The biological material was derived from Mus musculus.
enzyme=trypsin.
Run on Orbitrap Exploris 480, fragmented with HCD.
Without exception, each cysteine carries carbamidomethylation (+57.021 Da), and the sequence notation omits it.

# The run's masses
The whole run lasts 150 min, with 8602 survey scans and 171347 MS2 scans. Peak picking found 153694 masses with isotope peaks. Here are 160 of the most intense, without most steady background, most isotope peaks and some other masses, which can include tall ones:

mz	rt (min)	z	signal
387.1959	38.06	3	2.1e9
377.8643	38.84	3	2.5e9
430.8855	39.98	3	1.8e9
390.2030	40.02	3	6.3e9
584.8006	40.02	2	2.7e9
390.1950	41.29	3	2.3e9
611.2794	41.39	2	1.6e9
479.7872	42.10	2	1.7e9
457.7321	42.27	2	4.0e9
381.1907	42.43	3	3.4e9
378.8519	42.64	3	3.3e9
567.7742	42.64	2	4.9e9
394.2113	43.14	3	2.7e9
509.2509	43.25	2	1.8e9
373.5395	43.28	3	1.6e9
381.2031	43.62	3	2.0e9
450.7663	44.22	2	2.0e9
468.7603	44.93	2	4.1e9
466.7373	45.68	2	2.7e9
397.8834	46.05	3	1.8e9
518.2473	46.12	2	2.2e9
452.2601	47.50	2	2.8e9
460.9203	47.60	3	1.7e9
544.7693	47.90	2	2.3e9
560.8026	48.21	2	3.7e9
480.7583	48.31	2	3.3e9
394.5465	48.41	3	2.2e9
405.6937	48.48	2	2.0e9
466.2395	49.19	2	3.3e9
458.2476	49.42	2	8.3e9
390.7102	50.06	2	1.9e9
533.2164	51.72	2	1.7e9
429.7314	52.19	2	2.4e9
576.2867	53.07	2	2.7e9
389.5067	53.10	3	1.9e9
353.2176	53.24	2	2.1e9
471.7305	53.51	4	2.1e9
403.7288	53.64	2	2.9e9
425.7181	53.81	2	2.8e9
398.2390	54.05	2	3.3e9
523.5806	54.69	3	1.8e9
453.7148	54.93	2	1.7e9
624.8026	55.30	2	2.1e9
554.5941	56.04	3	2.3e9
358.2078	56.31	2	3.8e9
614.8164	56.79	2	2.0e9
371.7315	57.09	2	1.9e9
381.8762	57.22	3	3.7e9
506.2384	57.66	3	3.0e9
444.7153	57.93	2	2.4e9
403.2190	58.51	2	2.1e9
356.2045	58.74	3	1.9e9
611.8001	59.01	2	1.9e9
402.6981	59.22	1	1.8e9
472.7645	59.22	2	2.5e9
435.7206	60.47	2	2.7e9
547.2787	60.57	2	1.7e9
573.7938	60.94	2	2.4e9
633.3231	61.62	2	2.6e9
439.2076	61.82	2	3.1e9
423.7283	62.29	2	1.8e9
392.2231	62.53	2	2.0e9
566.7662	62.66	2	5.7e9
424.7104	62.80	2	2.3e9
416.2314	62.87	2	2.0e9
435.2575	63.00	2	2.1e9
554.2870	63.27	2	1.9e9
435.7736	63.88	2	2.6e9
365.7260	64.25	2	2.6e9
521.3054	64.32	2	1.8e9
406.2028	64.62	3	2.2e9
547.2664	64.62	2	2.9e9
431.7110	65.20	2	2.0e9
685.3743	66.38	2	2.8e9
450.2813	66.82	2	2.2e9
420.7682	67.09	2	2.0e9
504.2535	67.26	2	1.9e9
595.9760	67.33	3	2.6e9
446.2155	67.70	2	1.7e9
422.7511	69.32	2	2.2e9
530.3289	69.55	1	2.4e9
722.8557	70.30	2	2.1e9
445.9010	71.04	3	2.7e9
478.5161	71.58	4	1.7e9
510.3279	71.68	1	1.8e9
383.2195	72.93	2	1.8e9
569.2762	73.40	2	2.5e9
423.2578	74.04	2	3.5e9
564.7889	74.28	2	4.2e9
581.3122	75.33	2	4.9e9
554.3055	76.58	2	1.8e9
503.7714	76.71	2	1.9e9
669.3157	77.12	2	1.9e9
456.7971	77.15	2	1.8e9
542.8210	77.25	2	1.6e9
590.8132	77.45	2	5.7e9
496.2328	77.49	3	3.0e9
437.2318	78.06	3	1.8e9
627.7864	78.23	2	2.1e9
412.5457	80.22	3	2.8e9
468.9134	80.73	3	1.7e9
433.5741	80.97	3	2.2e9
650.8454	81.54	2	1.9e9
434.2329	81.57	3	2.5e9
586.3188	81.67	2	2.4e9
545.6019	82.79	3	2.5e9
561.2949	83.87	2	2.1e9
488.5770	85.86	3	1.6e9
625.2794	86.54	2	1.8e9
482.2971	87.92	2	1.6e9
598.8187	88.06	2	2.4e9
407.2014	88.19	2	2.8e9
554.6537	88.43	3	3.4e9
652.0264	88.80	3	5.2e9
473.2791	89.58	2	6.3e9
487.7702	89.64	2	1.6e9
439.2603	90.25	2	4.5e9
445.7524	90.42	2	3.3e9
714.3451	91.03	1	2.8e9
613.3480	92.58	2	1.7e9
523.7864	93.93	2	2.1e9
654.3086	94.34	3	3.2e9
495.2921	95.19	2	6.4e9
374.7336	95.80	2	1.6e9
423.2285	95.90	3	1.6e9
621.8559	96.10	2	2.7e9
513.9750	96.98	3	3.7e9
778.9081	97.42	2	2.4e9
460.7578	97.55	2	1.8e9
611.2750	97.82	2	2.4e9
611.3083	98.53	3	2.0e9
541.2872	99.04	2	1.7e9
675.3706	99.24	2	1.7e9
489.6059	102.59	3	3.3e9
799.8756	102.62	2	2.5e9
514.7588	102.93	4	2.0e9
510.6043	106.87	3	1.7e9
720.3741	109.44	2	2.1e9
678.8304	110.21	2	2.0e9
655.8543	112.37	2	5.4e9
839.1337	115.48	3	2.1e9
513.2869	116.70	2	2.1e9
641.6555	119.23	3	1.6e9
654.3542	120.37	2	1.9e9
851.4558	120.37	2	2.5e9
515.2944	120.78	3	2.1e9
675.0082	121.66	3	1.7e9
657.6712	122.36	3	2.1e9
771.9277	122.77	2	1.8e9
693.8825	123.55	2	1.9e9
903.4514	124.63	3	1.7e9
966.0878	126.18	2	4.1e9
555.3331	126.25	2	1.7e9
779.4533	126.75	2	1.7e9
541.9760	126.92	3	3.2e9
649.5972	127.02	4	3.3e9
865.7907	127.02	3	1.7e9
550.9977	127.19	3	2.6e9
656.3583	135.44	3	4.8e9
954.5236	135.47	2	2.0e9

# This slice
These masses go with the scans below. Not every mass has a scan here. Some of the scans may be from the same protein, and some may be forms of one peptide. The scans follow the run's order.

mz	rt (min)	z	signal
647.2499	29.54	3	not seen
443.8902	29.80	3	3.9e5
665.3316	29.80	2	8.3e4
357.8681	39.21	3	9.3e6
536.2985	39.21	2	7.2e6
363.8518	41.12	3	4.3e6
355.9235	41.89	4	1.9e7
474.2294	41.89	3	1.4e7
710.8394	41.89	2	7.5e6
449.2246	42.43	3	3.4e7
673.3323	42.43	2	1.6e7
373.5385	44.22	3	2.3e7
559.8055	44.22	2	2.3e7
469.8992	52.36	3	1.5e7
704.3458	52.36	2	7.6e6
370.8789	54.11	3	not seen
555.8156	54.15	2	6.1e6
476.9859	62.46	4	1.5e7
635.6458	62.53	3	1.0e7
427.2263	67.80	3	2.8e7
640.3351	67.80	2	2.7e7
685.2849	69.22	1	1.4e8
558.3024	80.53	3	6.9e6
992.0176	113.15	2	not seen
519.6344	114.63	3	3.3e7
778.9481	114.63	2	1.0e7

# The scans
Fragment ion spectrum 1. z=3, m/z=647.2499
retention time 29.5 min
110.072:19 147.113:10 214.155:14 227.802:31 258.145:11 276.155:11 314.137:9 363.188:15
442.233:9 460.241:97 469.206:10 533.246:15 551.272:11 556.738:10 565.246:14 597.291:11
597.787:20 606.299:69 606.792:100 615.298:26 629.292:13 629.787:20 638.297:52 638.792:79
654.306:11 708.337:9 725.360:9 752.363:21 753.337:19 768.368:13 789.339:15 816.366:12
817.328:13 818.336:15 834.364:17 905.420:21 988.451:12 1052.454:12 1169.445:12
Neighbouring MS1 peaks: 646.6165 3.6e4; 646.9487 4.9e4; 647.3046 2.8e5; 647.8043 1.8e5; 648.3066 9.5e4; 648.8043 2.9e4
Peak labels: no assignments
Call: no confident match
A peptide near this m/z would explain some peaks: QLM[Oxidation]HNGHPSEK, charge 2, m/z 647.30; its peaks: 147.113: y(1); 276.155: y(2); 363.188: y(3); 460.241: y(4); 768.368: y(7); 834.364: b(7); 905.420: y(8); 1052.454: y(9)

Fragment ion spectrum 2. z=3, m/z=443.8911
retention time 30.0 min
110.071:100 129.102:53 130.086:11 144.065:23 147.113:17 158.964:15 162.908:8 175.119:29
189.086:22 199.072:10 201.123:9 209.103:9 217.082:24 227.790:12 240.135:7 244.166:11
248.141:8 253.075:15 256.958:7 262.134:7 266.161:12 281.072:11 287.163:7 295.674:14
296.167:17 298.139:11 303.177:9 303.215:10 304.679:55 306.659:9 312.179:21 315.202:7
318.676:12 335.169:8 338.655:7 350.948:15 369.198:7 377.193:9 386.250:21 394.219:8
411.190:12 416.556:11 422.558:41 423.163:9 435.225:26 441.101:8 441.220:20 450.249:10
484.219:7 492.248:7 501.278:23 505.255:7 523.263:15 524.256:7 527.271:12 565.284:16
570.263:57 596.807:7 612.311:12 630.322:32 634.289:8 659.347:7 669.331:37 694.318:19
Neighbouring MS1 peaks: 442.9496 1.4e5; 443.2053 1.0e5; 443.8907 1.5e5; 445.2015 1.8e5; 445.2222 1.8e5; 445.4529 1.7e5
Peak labels: 110.071: imm. H; 129.102: y(1)-H2O; 422.558: p-CH4SO+++; 630.322: y(5)-CH4SO; 501.278: y(4)-CH4SO; 386.250: y(3)-CH4SO; 694.318: y(5); 147.113: y(1); 565.284: y(4); 523.263: b(4); 318.676: b(5)++; 266.161: b(2); 130.086: y(1)-NH3; 450.249: y(3); 303.215: y(2); 377.193: b(3)-NH3; 394.219: b(3); 262.134: b(4)++; 338.655: y(5)-H2O++; 596.807: y(9)++; 505.255: b(4)-H2O
Call: HKQELEDM[Oxidation]RK - confident

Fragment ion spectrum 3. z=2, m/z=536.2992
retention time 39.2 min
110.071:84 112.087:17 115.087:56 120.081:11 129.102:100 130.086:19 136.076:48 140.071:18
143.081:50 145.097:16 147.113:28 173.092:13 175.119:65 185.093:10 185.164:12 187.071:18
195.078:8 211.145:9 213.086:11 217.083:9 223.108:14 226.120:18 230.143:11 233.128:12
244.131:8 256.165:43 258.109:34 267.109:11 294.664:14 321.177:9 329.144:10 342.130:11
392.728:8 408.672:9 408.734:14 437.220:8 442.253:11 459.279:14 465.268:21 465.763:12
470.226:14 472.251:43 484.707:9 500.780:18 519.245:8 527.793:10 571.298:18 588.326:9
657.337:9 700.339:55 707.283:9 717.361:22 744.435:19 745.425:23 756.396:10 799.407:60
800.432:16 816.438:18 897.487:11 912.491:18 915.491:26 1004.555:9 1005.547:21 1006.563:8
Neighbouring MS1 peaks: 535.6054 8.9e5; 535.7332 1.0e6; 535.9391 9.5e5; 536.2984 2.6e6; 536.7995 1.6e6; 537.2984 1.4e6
Peak labels: 175.119: y(1); 799.407: y(6)-NH3; 115.087: a(2); 700.339: y(5)-NH3; 143.081: b(2); 256.165: b(3); 717.361: y(5); 465.268: y(7)++; 571.298: y(4)-NH3; 912.491: y(7)-NH3; 816.438: y(6); 500.780: y(8)++; 112.087: imm. R-NH3; 294.664: y(4)++; 459.279: y(3); 442.253: y(3)-NH3; 897.487: b(8); 588.326: y(4)
Call: AAIVEEQRR - confident

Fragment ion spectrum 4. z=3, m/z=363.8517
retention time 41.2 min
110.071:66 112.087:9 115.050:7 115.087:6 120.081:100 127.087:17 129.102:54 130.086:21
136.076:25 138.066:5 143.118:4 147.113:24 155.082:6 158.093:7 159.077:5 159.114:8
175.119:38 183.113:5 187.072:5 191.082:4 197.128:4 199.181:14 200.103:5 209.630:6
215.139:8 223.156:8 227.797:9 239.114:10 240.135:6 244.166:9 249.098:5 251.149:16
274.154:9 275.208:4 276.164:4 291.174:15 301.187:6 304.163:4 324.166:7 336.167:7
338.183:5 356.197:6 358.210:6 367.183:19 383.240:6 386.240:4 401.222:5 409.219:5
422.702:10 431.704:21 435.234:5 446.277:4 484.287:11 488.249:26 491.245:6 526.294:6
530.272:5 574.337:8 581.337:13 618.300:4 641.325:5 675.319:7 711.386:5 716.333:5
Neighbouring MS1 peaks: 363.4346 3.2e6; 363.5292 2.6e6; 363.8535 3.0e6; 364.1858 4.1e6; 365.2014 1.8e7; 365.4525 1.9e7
Peak labels: 175.119: y(1); 488.249: y(9)++; 112.087: imm. R-NH3; 158.093: y(1)-NH3
Call: NGVTDLSMPR - tentative

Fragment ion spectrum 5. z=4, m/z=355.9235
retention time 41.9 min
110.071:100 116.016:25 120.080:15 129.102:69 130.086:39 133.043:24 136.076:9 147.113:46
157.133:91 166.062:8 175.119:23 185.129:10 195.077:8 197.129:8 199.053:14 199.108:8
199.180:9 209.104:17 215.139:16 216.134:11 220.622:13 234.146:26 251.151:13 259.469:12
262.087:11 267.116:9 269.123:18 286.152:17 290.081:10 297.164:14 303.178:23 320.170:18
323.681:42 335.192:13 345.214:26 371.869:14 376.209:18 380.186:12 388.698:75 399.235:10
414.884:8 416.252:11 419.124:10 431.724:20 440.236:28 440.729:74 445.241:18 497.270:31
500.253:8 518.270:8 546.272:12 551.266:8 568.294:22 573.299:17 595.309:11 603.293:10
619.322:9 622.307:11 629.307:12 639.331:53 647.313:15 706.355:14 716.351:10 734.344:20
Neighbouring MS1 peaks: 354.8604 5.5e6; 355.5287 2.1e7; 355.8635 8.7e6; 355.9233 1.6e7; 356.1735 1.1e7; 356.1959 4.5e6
Peak labels: 110.071: imm. H; 388.698: y(6)++; 639.331: y(5); 440.236: y(3); 133.043: a(1); 175.119: y(1); 303.178: y(2); 568.294: y(4); 445.241: y(7)++; 320.170: y(5)++; 286.152: y(2)-NH3; 297.164: y(7)+++; 220.622: y(3)++; 259.469: y(6)+++; 380.186: y(6)-NH3++; 622.307: y(5)-NH3; 262.087: a(2); 419.124: b(3); 290.081: b(2); 551.266: y(4)-NH3
Call: CEELLHAQHQR - confident

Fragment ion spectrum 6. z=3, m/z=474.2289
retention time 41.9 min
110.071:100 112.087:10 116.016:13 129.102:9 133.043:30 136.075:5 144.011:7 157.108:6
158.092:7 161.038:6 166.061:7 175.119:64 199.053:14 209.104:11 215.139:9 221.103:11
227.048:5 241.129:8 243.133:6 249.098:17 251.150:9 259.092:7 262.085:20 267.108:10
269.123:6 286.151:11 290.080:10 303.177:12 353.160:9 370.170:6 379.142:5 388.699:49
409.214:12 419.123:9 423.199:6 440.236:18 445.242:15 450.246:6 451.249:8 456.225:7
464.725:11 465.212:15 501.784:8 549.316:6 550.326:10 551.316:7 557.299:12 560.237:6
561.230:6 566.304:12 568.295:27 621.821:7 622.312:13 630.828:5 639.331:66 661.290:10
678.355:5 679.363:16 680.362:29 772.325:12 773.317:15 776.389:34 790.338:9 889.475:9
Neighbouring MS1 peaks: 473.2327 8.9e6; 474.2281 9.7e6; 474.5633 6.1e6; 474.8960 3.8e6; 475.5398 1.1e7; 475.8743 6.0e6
The same neutral mass as scan 5, in a different charge state and at about the same time. Shared peaks include scan 5's b(3), y(1), y(2), y(3), y(4), y(5), y(6)++ and y(7)++.
Peak labels: 110.071: imm. H; 639.331: y(5); 175.119: y(1); 388.699: y(6)++; 776.389: y(6); 133.043: a(1); 568.295: y(4); 262.085: a(2); 440.236: y(3); 445.242: y(7)++; 622.312: y(5)-NH3; 566.304: y(9)++; 303.177: y(2); 557.299: y(9)-H2O++; 286.151: y(2)-NH3; 209.104: int(HA); 290.080: b(2); 112.087: imm. R-NH3; 251.150: int(LH); 419.123: b(3); 215.139: int(EL-CO); 889.475: y(7); 501.784: y(8)++; 259.092: int(EE); 158.092: y(1)-NH3; 621.821: y(10)-H2O++; 157.108: y(1)-H2O; 450.246: int(LHAQ); 243.133: int(EL); 630.828: y(10)++
Call: CEELLHAQHQR - confident

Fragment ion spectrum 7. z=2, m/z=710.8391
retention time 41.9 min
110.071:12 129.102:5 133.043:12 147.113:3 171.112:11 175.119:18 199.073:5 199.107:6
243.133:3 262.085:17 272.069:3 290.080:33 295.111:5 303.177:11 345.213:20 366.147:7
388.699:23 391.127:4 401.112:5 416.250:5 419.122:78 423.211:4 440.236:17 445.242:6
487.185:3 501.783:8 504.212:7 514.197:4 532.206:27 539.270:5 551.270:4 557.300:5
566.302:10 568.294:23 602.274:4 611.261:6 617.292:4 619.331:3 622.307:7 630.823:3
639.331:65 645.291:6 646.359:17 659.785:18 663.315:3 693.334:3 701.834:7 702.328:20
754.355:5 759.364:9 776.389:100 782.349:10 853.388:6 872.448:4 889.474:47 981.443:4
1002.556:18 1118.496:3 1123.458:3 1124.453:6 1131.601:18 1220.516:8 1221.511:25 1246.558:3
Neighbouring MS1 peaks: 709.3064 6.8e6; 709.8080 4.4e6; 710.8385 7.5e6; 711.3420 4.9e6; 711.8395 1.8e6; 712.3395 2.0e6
Same neutral mass as scan 6, at another charge and at about the same time. The peaks in common include that scan's y(5), y(6), y(6)++, y(7), y(7)++, y(8)++, y(9)++ and y(10)++.
Peak labels: 776.389: y(6); 419.122: b(3); 639.331: y(5); 889.474: y(7); 290.080: b(2); 532.206: b(4); 388.699: y(6)++; 568.294: y(4); 702.328: p-NH3++; 175.119: y(1); 1002.556: y(8); 1131.601: y(9); 262.085: a(2); 440.236: y(3); 110.071: imm. H; 133.043: a(1); 303.177: y(2); 566.302: y(9)++; 782.349: b(6); 759.364: y(6)-NH3; 501.783: y(8)++; 701.834: p-H2O++; 504.212: a(4); 622.307: y(5)-NH3; 445.242: y(7)++; 853.388: b(7); 645.291: b(5); 401.112: b(3)-H2O; 754.355: a(6); 557.300: y(9)-H2O++; 514.197: b(4)-H2O; 617.292: a(5); 872.448: y(7)-NH3; 551.270: y(4)-NH3; 423.211: y(3)-NH3; 981.443: b(8); 391.127: a(3); 272.069: b(2)-H2O; 630.823: y(10)++; 1118.496: b(9); 1246.558: b(10); 243.133: int(EL)
Call: CEELLHAQHQR - confident

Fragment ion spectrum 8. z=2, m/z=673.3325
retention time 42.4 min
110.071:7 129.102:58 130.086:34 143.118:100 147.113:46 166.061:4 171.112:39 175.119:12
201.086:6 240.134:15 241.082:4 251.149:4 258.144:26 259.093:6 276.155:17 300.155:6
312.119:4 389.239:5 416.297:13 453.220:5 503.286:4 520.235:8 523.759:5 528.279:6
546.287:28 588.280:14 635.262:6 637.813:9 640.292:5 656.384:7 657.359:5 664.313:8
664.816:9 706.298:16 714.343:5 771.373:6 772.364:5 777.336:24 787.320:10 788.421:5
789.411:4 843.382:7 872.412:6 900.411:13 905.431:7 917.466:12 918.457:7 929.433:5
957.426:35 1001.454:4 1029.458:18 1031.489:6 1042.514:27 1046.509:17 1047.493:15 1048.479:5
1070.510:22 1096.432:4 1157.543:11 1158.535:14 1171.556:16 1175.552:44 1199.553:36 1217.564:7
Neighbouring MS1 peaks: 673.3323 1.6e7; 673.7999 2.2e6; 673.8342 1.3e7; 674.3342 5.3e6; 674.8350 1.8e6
Peak labels: 143.118: a(2); 129.102: y(1)-H2O; 147.113: y(1); 1175.552: y(9); 171.112: b(2); 1199.553: b(10); 957.426: b(8); 130.086: y(1)-NH3; 1042.514: a(9); 258.144: y(2)-H2O; 1070.510: b(9); 1046.509: y(8); 276.155: y(2); 1171.556: a(10); 1158.535: y(9)-NH3; 588.280: y(9)++; 917.466: y(7); 1157.543: y(9)-H2O; 664.816: p-NH3++; 637.813: y(10)++; 843.382: b(7); 300.155: b(3); 259.093: int(EE); 389.239: y(3); 788.421: y(6); 523.759: y(8)++; 929.433: a(8); 714.343: b(6); 241.082: int(EE-H2O); 503.286: y(4)
Call: AVEEERENLEK - confident

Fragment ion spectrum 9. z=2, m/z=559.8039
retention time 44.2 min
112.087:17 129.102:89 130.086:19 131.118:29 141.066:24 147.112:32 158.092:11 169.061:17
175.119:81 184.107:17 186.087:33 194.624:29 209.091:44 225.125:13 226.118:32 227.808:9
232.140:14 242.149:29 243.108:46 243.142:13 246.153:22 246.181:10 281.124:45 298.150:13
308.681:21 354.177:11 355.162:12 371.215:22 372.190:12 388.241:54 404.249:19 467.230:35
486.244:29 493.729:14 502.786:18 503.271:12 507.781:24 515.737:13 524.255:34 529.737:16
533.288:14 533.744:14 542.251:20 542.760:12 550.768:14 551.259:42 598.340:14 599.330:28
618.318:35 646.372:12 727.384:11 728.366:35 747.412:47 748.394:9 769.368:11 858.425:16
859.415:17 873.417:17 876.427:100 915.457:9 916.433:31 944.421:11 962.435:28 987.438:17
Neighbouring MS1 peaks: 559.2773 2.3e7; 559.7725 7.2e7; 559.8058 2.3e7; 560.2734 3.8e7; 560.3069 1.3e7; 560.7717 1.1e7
Peak labels: 129.102: y(1)-H2O; 747.412: y(7); 226.118: b(2)-NH3; 147.112: y(1); 404.249: y(4); 130.086: y(1)-NH3; 502.786: y(9)++; 873.417: b(8); 533.288: y(5); 243.142: b(2); 372.190: b(3); 646.372: y(6); 355.162: b(3)-NH3; 354.177: b(3)-H2O; 246.181: y(2)
Call: NKETLESAVK - confident

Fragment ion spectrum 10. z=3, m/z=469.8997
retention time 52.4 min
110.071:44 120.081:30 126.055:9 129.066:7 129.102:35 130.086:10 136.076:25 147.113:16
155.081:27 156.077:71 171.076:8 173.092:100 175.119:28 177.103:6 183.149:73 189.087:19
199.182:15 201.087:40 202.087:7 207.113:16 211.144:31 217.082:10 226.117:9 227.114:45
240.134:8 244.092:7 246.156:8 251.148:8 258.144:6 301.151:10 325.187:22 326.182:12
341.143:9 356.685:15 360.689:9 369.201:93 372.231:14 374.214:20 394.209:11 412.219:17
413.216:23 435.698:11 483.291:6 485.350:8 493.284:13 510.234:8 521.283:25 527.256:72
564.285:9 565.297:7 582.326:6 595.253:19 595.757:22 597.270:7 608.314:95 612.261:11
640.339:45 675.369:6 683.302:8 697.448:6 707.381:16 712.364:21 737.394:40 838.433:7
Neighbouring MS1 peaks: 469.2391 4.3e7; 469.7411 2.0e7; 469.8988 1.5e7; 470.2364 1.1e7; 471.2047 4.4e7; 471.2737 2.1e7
Peak labels: 608.314: y(5); 120.081: imm. F; 175.119: y(1); 521.283: y(4); 374.214: y(3); 707.381: y(6); 435.698: b(8)-NH3++; 612.261: b(5)-H2O; 683.302: b(6)-H2O; 246.156: y(2); 240.134: b(2)-H2O; 258.144: b(2)
Call: EKEQDAVSFQAR - confident
Likely interfering peptide: AEPLNSVAH, charge 2, m/z 469.24; its peaks: 156.077: y(1); 201.087: b(2); 227.114: y(2); 326.182: y(3); 413.216: y(4); 527.256: y(5); 640.339: y(6); 737.394: y(7)

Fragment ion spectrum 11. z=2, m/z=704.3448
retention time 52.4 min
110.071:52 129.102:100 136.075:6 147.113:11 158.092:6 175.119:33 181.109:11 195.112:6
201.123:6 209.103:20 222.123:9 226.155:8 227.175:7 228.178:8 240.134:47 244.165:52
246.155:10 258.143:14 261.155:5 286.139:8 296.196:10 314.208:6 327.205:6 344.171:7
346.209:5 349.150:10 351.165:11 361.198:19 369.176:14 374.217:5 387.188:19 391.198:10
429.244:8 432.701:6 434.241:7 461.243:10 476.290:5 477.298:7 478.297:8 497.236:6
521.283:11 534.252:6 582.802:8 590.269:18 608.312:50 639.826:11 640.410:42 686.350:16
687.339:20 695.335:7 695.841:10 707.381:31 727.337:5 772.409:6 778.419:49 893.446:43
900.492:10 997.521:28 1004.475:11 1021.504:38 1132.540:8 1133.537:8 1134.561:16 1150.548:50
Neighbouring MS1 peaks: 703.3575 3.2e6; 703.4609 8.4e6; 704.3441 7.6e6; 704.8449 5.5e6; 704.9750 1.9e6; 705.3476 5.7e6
The same neutral mass as scan 10, at another charge and at about the same time. Shared peaks include that scan's b(2), y(1), y(2), y(3), y(4), y(5) and y(6).
Peak labels: 608.312: y(5); 1150.548: y(10); 778.419: y(7); 240.134: b(2)-H2O; 893.446: y(8); 1021.504: y(9); 175.119: y(1); 707.381: y(6); 387.188: b(3); 369.176: b(3)-H2O; 258.143: b(2); 521.283: y(4); 1004.475: y(9)-NH3; 639.826: y(11)++; 695.841: p-H2O++ isotope; 246.155: y(2); 286.139: int(DAV); 1133.537: y(10)-H2O isotope; 1132.540: y(10)-H2O; 695.335: p-H2O++; 497.236: b(4)-H2O; 158.092: y(1)-NH3; 374.217: y(3)
Call: EKEQDAVSFQAR - confident

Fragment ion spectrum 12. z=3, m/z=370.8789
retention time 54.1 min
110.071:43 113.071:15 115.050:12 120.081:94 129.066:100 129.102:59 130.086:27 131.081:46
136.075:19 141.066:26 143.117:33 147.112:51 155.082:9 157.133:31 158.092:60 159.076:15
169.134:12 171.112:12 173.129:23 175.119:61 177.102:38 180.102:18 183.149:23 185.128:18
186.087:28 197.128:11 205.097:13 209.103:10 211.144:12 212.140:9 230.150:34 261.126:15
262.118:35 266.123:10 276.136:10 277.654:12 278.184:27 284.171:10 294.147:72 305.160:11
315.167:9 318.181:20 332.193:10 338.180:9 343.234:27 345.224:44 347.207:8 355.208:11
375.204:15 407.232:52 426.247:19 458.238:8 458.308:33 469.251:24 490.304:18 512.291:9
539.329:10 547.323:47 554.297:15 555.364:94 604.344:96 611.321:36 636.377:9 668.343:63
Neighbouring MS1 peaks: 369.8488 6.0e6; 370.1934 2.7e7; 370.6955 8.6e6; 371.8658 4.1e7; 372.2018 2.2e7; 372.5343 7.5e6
Peak labels: 129.102: y(1)-H2O; 147.112: y(1); 131.081: a(2); 110.071: imm. H; 130.086: y(1)-NH3; 141.066: b(2)-H2O; 469.251: y(4); 159.076: b(2); 332.193: y(3); 315.167: y(3)-NH3
Call: SALGITVHQGK - fairly confident

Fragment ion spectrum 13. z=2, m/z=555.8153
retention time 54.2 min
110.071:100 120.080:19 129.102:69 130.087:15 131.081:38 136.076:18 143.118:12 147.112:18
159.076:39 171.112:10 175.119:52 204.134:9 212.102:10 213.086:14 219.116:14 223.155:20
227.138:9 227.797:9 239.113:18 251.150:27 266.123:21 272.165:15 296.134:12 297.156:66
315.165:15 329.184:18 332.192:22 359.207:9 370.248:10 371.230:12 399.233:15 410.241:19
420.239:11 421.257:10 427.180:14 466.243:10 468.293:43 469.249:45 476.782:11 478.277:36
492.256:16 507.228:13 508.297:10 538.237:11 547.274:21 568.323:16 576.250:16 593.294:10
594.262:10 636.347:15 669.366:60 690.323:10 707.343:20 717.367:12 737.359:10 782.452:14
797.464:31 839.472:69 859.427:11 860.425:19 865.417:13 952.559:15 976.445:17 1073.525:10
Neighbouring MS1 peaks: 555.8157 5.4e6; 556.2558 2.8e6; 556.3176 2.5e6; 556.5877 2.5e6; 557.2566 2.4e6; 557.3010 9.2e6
The same neutral mass as scan 12, at another charge and at about the same time. Recurring here: scan 12's b(2), y(1), y(3) and y(4).
Peak labels: 110.071: imm. H; 129.102: y(1)-H2O; 839.472: y(8); 669.366: y(6); 469.249: y(4); 159.076: b(2); 131.081: a(2); 332.192: y(3); 329.184: b(4); 147.112: y(1); 568.323: y(5); 130.087: y(1)-NH3; 952.559: y(9); 315.165: y(3)-NH3; 782.452: y(7); 371.230: int(GITV); 476.782: y(9)++; 420.239: y(8)++; 466.243: int(TVHQ); 204.134: y(2)
Call: SALGITVHQGK - confident

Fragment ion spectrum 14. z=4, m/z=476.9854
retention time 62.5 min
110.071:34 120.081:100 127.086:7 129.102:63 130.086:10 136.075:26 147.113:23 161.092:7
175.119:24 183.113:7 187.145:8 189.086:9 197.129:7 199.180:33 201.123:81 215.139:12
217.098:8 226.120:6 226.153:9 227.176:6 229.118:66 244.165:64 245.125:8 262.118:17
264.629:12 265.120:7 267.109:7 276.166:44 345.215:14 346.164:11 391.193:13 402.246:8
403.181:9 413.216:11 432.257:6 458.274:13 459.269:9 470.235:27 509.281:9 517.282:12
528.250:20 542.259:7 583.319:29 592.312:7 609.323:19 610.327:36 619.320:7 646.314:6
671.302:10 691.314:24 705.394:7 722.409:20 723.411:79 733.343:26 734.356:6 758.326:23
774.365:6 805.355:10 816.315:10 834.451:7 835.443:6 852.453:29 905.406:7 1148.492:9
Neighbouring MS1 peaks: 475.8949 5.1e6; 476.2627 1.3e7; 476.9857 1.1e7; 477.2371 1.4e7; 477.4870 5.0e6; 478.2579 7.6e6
Peak labels: 120.081: imm. F; 129.102: y(1)-H2O; 110.071: imm. H; 199.180: a(2); 758.326: y(6); 147.113: y(1); 413.216: y(3); 130.086: y(1)-NH3; 671.302: y(5); 1148.492: y(9); 542.259: y(4); 905.406: y(7); 227.176: b(2)
Call: LLTSDKVENFSEEHEK - confident

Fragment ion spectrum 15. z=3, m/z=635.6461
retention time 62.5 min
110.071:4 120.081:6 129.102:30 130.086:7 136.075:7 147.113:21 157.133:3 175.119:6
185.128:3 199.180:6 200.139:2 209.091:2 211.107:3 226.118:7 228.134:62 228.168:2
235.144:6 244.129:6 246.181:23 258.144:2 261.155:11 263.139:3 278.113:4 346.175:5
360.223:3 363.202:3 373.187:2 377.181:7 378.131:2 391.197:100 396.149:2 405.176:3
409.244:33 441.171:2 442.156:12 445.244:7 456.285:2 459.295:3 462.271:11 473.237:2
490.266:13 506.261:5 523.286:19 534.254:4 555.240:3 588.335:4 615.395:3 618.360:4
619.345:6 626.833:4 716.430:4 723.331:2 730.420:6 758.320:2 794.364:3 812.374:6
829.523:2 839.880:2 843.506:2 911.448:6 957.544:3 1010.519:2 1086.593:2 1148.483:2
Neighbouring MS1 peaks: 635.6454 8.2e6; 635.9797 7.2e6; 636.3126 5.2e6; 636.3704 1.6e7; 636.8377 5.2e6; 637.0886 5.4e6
Same neutral mass as scan 14, at another charge and at about the same time. Recurring here: that scan's y(1), y(6) and y(9).
Peak labels: 129.102: y(1)-H2O; 147.113: y(1); 130.086: y(1)-NH3; 120.081: imm. F; 199.180: a(2); 110.071: imm. H; 1148.483: y(9); 258.144: y(2)-H2O; 758.320: y(6); 839.880: y(14)++
Call: LLTSDKVENFSEEHEK - fairly confident
Likely interfering peptide: LAENIDAQLKR, charge 2, m/z 635.86; its peaks: 175.119: y(1); 185.128: b(2); 615.395: y(5); 730.420: y(6); 843.506: y(7); 957.544: y(8); 1086.593: y(9)

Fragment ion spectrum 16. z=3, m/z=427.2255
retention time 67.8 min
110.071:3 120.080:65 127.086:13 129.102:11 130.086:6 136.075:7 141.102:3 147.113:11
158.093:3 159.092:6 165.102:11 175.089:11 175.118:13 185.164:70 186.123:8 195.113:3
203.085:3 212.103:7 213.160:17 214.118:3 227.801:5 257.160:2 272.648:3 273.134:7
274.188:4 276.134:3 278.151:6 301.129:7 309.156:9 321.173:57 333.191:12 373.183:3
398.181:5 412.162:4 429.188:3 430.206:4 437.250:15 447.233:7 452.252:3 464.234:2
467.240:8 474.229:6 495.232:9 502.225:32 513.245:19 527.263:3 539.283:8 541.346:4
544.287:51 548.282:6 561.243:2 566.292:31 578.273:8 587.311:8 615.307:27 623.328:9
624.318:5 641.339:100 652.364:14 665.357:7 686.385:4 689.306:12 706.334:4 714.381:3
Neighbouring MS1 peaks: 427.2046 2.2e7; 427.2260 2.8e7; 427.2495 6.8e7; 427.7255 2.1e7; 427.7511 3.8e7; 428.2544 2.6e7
Peak labels: 502.225: b(4); 566.292: y(4); 615.307: b(5); 437.250: y(3); 175.118: y(1); 333.191: y(5)++; 495.232: b(8)-NH3++; 587.311: a(5); 136.075: imm. Y; 665.357: y(5); 474.229: a(4); 548.282: y(4)-H2O; 686.385: a(6); 274.188: y(2); 373.183: b(3); 714.381: b(6); 158.093: y(1)-NH3; 257.160: y(2)-NH3
Call: TRDELVEYVR - confident

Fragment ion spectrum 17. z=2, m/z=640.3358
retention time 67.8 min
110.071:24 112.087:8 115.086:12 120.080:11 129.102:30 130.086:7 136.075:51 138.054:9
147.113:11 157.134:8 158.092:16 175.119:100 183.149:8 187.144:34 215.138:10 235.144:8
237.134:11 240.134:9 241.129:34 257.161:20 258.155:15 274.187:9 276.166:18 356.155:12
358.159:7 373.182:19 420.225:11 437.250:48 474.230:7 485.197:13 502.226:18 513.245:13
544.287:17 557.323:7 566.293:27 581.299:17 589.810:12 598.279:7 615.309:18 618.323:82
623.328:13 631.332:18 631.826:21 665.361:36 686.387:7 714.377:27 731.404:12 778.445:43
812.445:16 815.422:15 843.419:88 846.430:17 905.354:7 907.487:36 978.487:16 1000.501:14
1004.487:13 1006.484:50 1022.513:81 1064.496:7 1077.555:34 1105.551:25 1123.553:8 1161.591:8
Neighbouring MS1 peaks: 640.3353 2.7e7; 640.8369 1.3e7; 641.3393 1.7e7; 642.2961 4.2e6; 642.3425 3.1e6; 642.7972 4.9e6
The same neutral mass as scan 16, in a different charge state and at about the same time. Recurring here: scan 16's b(4), b(5), b(6), y(1), y(2), y(3), y(4) and y(5).
Peak labels: 175.119: y(1); 843.419: b(7); 1022.513: y(8); 136.075: imm. Y; 1006.484: b(8); 437.250: y(3); 778.445: y(6); 665.361: y(5); 907.487: y(7); 241.129: b(2)-NH3; 1077.555: a(9); 566.293: y(4); 714.377: b(6); 1105.551: b(9); 631.826: p-NH3++; 257.161: y(2)-NH3; 373.182: b(3); 502.226: b(4); 631.332: p-H2O++; 615.309: b(5); 581.299: y(9)-NH3++; 978.487: a(8); 158.092: y(1)-NH3; 258.155: b(2); 815.422: a(7); 485.197: b(4)-NH3; 589.810: y(9)++; 356.155: b(3)-NH3; 420.225: y(3)-NH3; 274.187: y(2); 1161.591: y(9)-NH3; 112.087: imm. R-NH3; 474.230: a(4); 358.159: int(DEL); 598.279: b(5)-NH3
Call: TRDELVEYVR - confident

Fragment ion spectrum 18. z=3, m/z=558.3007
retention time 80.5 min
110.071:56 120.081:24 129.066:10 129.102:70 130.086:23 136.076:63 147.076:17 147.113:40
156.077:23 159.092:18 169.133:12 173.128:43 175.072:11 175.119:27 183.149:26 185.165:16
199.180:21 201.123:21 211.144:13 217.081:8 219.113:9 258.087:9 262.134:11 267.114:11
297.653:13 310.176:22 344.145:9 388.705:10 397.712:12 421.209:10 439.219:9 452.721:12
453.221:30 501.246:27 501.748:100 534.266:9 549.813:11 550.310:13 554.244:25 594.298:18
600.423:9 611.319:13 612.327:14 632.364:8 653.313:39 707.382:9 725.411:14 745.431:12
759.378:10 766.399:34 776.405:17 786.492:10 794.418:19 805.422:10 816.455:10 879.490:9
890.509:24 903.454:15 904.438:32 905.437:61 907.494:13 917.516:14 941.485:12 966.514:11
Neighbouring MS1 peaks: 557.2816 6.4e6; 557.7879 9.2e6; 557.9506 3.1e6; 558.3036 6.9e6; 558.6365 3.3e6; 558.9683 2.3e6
Peak labels: 129.102: y(1)-H2O; 136.076: imm. Y; 110.071: imm. H; 147.113: y(1); 653.313: y(5); 766.399: y(6); 554.244: y(4); 120.081: b(3)-H2O++; 130.086: y(1)-NH3; 310.176: y(2); 794.418: b(8); 594.298: b(6); 776.405: b(8)-H2O; 147.076: y(2)-NH3++; 907.494: b(9); 297.653: b(6)++; 397.712: b(8)++; 966.514: y(8); 262.134: b(5)++; 421.209: y(3)-H2O; 388.705: b(8)-H2O++; 439.219: y(3); 344.145: int(VDE); 707.382: b(7)
Call: KAGHEALSIIVDEYK - confident

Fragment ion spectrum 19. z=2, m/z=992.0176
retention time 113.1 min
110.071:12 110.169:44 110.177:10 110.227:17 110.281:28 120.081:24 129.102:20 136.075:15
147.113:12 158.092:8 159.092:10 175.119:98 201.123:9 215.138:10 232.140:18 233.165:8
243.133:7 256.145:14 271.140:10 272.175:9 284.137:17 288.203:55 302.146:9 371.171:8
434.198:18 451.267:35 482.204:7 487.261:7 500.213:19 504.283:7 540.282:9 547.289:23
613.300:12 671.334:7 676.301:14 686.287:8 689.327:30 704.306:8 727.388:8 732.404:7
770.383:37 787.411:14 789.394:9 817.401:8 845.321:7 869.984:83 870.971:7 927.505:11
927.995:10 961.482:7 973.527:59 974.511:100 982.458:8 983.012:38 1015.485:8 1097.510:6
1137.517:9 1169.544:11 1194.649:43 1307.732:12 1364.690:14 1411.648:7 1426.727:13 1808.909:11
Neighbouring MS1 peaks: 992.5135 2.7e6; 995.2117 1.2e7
Peak labels: 175.119: y(1); 869.984: y(15)++; 1194.649: y(11); 983.012: p-H2O++; 120.081: imm. F; 676.301: b(5); 1426.727: b(12); 1307.732: y(12); 927.505: y(16)++; 1808.909: b(16); 789.394: b(6); 540.282: y(5)-NH3; 158.092: y(1)-NH3; 1015.485: b(8); 671.334: y(6)
Call: EDFQRIPELAINPLGDR - confident

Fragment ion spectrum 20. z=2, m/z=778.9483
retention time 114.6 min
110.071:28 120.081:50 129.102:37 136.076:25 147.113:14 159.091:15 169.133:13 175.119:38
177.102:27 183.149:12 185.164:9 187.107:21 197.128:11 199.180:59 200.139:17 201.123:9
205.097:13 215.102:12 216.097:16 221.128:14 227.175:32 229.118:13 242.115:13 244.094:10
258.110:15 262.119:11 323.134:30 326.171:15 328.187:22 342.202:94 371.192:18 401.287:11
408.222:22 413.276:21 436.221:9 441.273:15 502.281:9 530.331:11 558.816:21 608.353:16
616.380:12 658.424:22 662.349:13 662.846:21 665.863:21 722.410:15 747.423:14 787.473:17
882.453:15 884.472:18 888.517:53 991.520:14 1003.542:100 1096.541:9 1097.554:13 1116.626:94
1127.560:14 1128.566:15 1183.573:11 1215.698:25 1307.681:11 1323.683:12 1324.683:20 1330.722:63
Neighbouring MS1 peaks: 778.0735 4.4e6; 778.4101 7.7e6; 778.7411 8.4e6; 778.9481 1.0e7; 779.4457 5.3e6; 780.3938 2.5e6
Peak labels: 1003.542: y(8); 342.202: b(3); 1116.626: y(9); 1330.722: y(11); 199.180: a(2); 888.517: y(7); 175.119: y(1); 227.175: b(2); 1215.698: y(10); 328.187: int(LDV); 658.424: y(5); 665.863: y(11)++; 187.107: int(DV-CO); 413.276: a(4); 558.816: y(9)++; 787.473: y(6); 608.353: y(10)++; 722.410: y(12)++; 441.273: b(4); 229.118: int(LD); 215.102: int(DV); 530.331: y(4); 401.287: y(3); 201.123: int(LD-CO); 502.281: y(8)++
Call: LLDVLDTEKELLR - confident
Likely interfering peptide: QPNIISQLDPVNEHMLNTIR, charge 3, m/z 778.07; its peaks: 616.380: y(5); 747.423: y(6); 884.472: y(7); 1127.560: y(9); 1323.683: y(11)

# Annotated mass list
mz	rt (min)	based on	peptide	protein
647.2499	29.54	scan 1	unlabelled	-
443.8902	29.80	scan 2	HKQELEDM[Oxidation]RK	Ccdc91
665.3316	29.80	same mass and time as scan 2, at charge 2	HKQELEDM[Oxidation]RK	Ccdc91
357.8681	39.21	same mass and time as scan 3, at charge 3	AAIVEEQRR	Ccdc91
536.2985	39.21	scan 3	AAIVEEQRR	Ccdc91
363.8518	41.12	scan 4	NGVTDLSMPR (only a guess)	Oard1, if the peptide is right
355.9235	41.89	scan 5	CEELLHAQHQR	Ccdc91
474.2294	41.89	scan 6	CEELLHAQHQR	Ccdc91
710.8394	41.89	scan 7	CEELLHAQHQR	Ccdc91
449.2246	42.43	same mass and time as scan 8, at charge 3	AVEEERENLEK	a variant or close relative of Ccdc91
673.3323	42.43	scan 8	AVEEERENLEK	a variant or close relative of Ccdc91
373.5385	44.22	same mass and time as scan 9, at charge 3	NKETLESAVK	Ccdc91
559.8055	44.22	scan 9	NKETLESAVK	Ccdc91
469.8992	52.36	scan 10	EKEQDAVSFQAR	Ccdc91
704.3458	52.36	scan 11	EKEQDAVSFQAR	Ccdc91
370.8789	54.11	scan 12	SALGITVHQGK	Keap1
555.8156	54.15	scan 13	SALGITVHQGK	Keap1
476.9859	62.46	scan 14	LLTSDKVENFSEEHEK	Wapl
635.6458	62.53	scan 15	LLTSDKVENFSEEHEK	Wapl
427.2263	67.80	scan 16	TRDELVEYVR	Ccdc91
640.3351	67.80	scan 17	TRDELVEYVR	Ccdc91
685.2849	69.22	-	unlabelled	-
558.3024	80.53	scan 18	KAGHEALSIIVDEYK	Ccdc91
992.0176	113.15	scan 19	EDFQRIPELAINPLGDR	Chp1
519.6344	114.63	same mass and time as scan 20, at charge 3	LLDVLDTEKELLR	Ccdc91
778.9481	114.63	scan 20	LLDVLDTEKELLR	Ccdc91

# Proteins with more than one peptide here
- Scans 2, 3, 5, 6, 7, 8, 9, 10, 11, 16, 17, 18 and 20: 9 peptides of Coiled-coil domain-containing protein 91 (Ccdc91, Q9D8L5) or of its close relatives.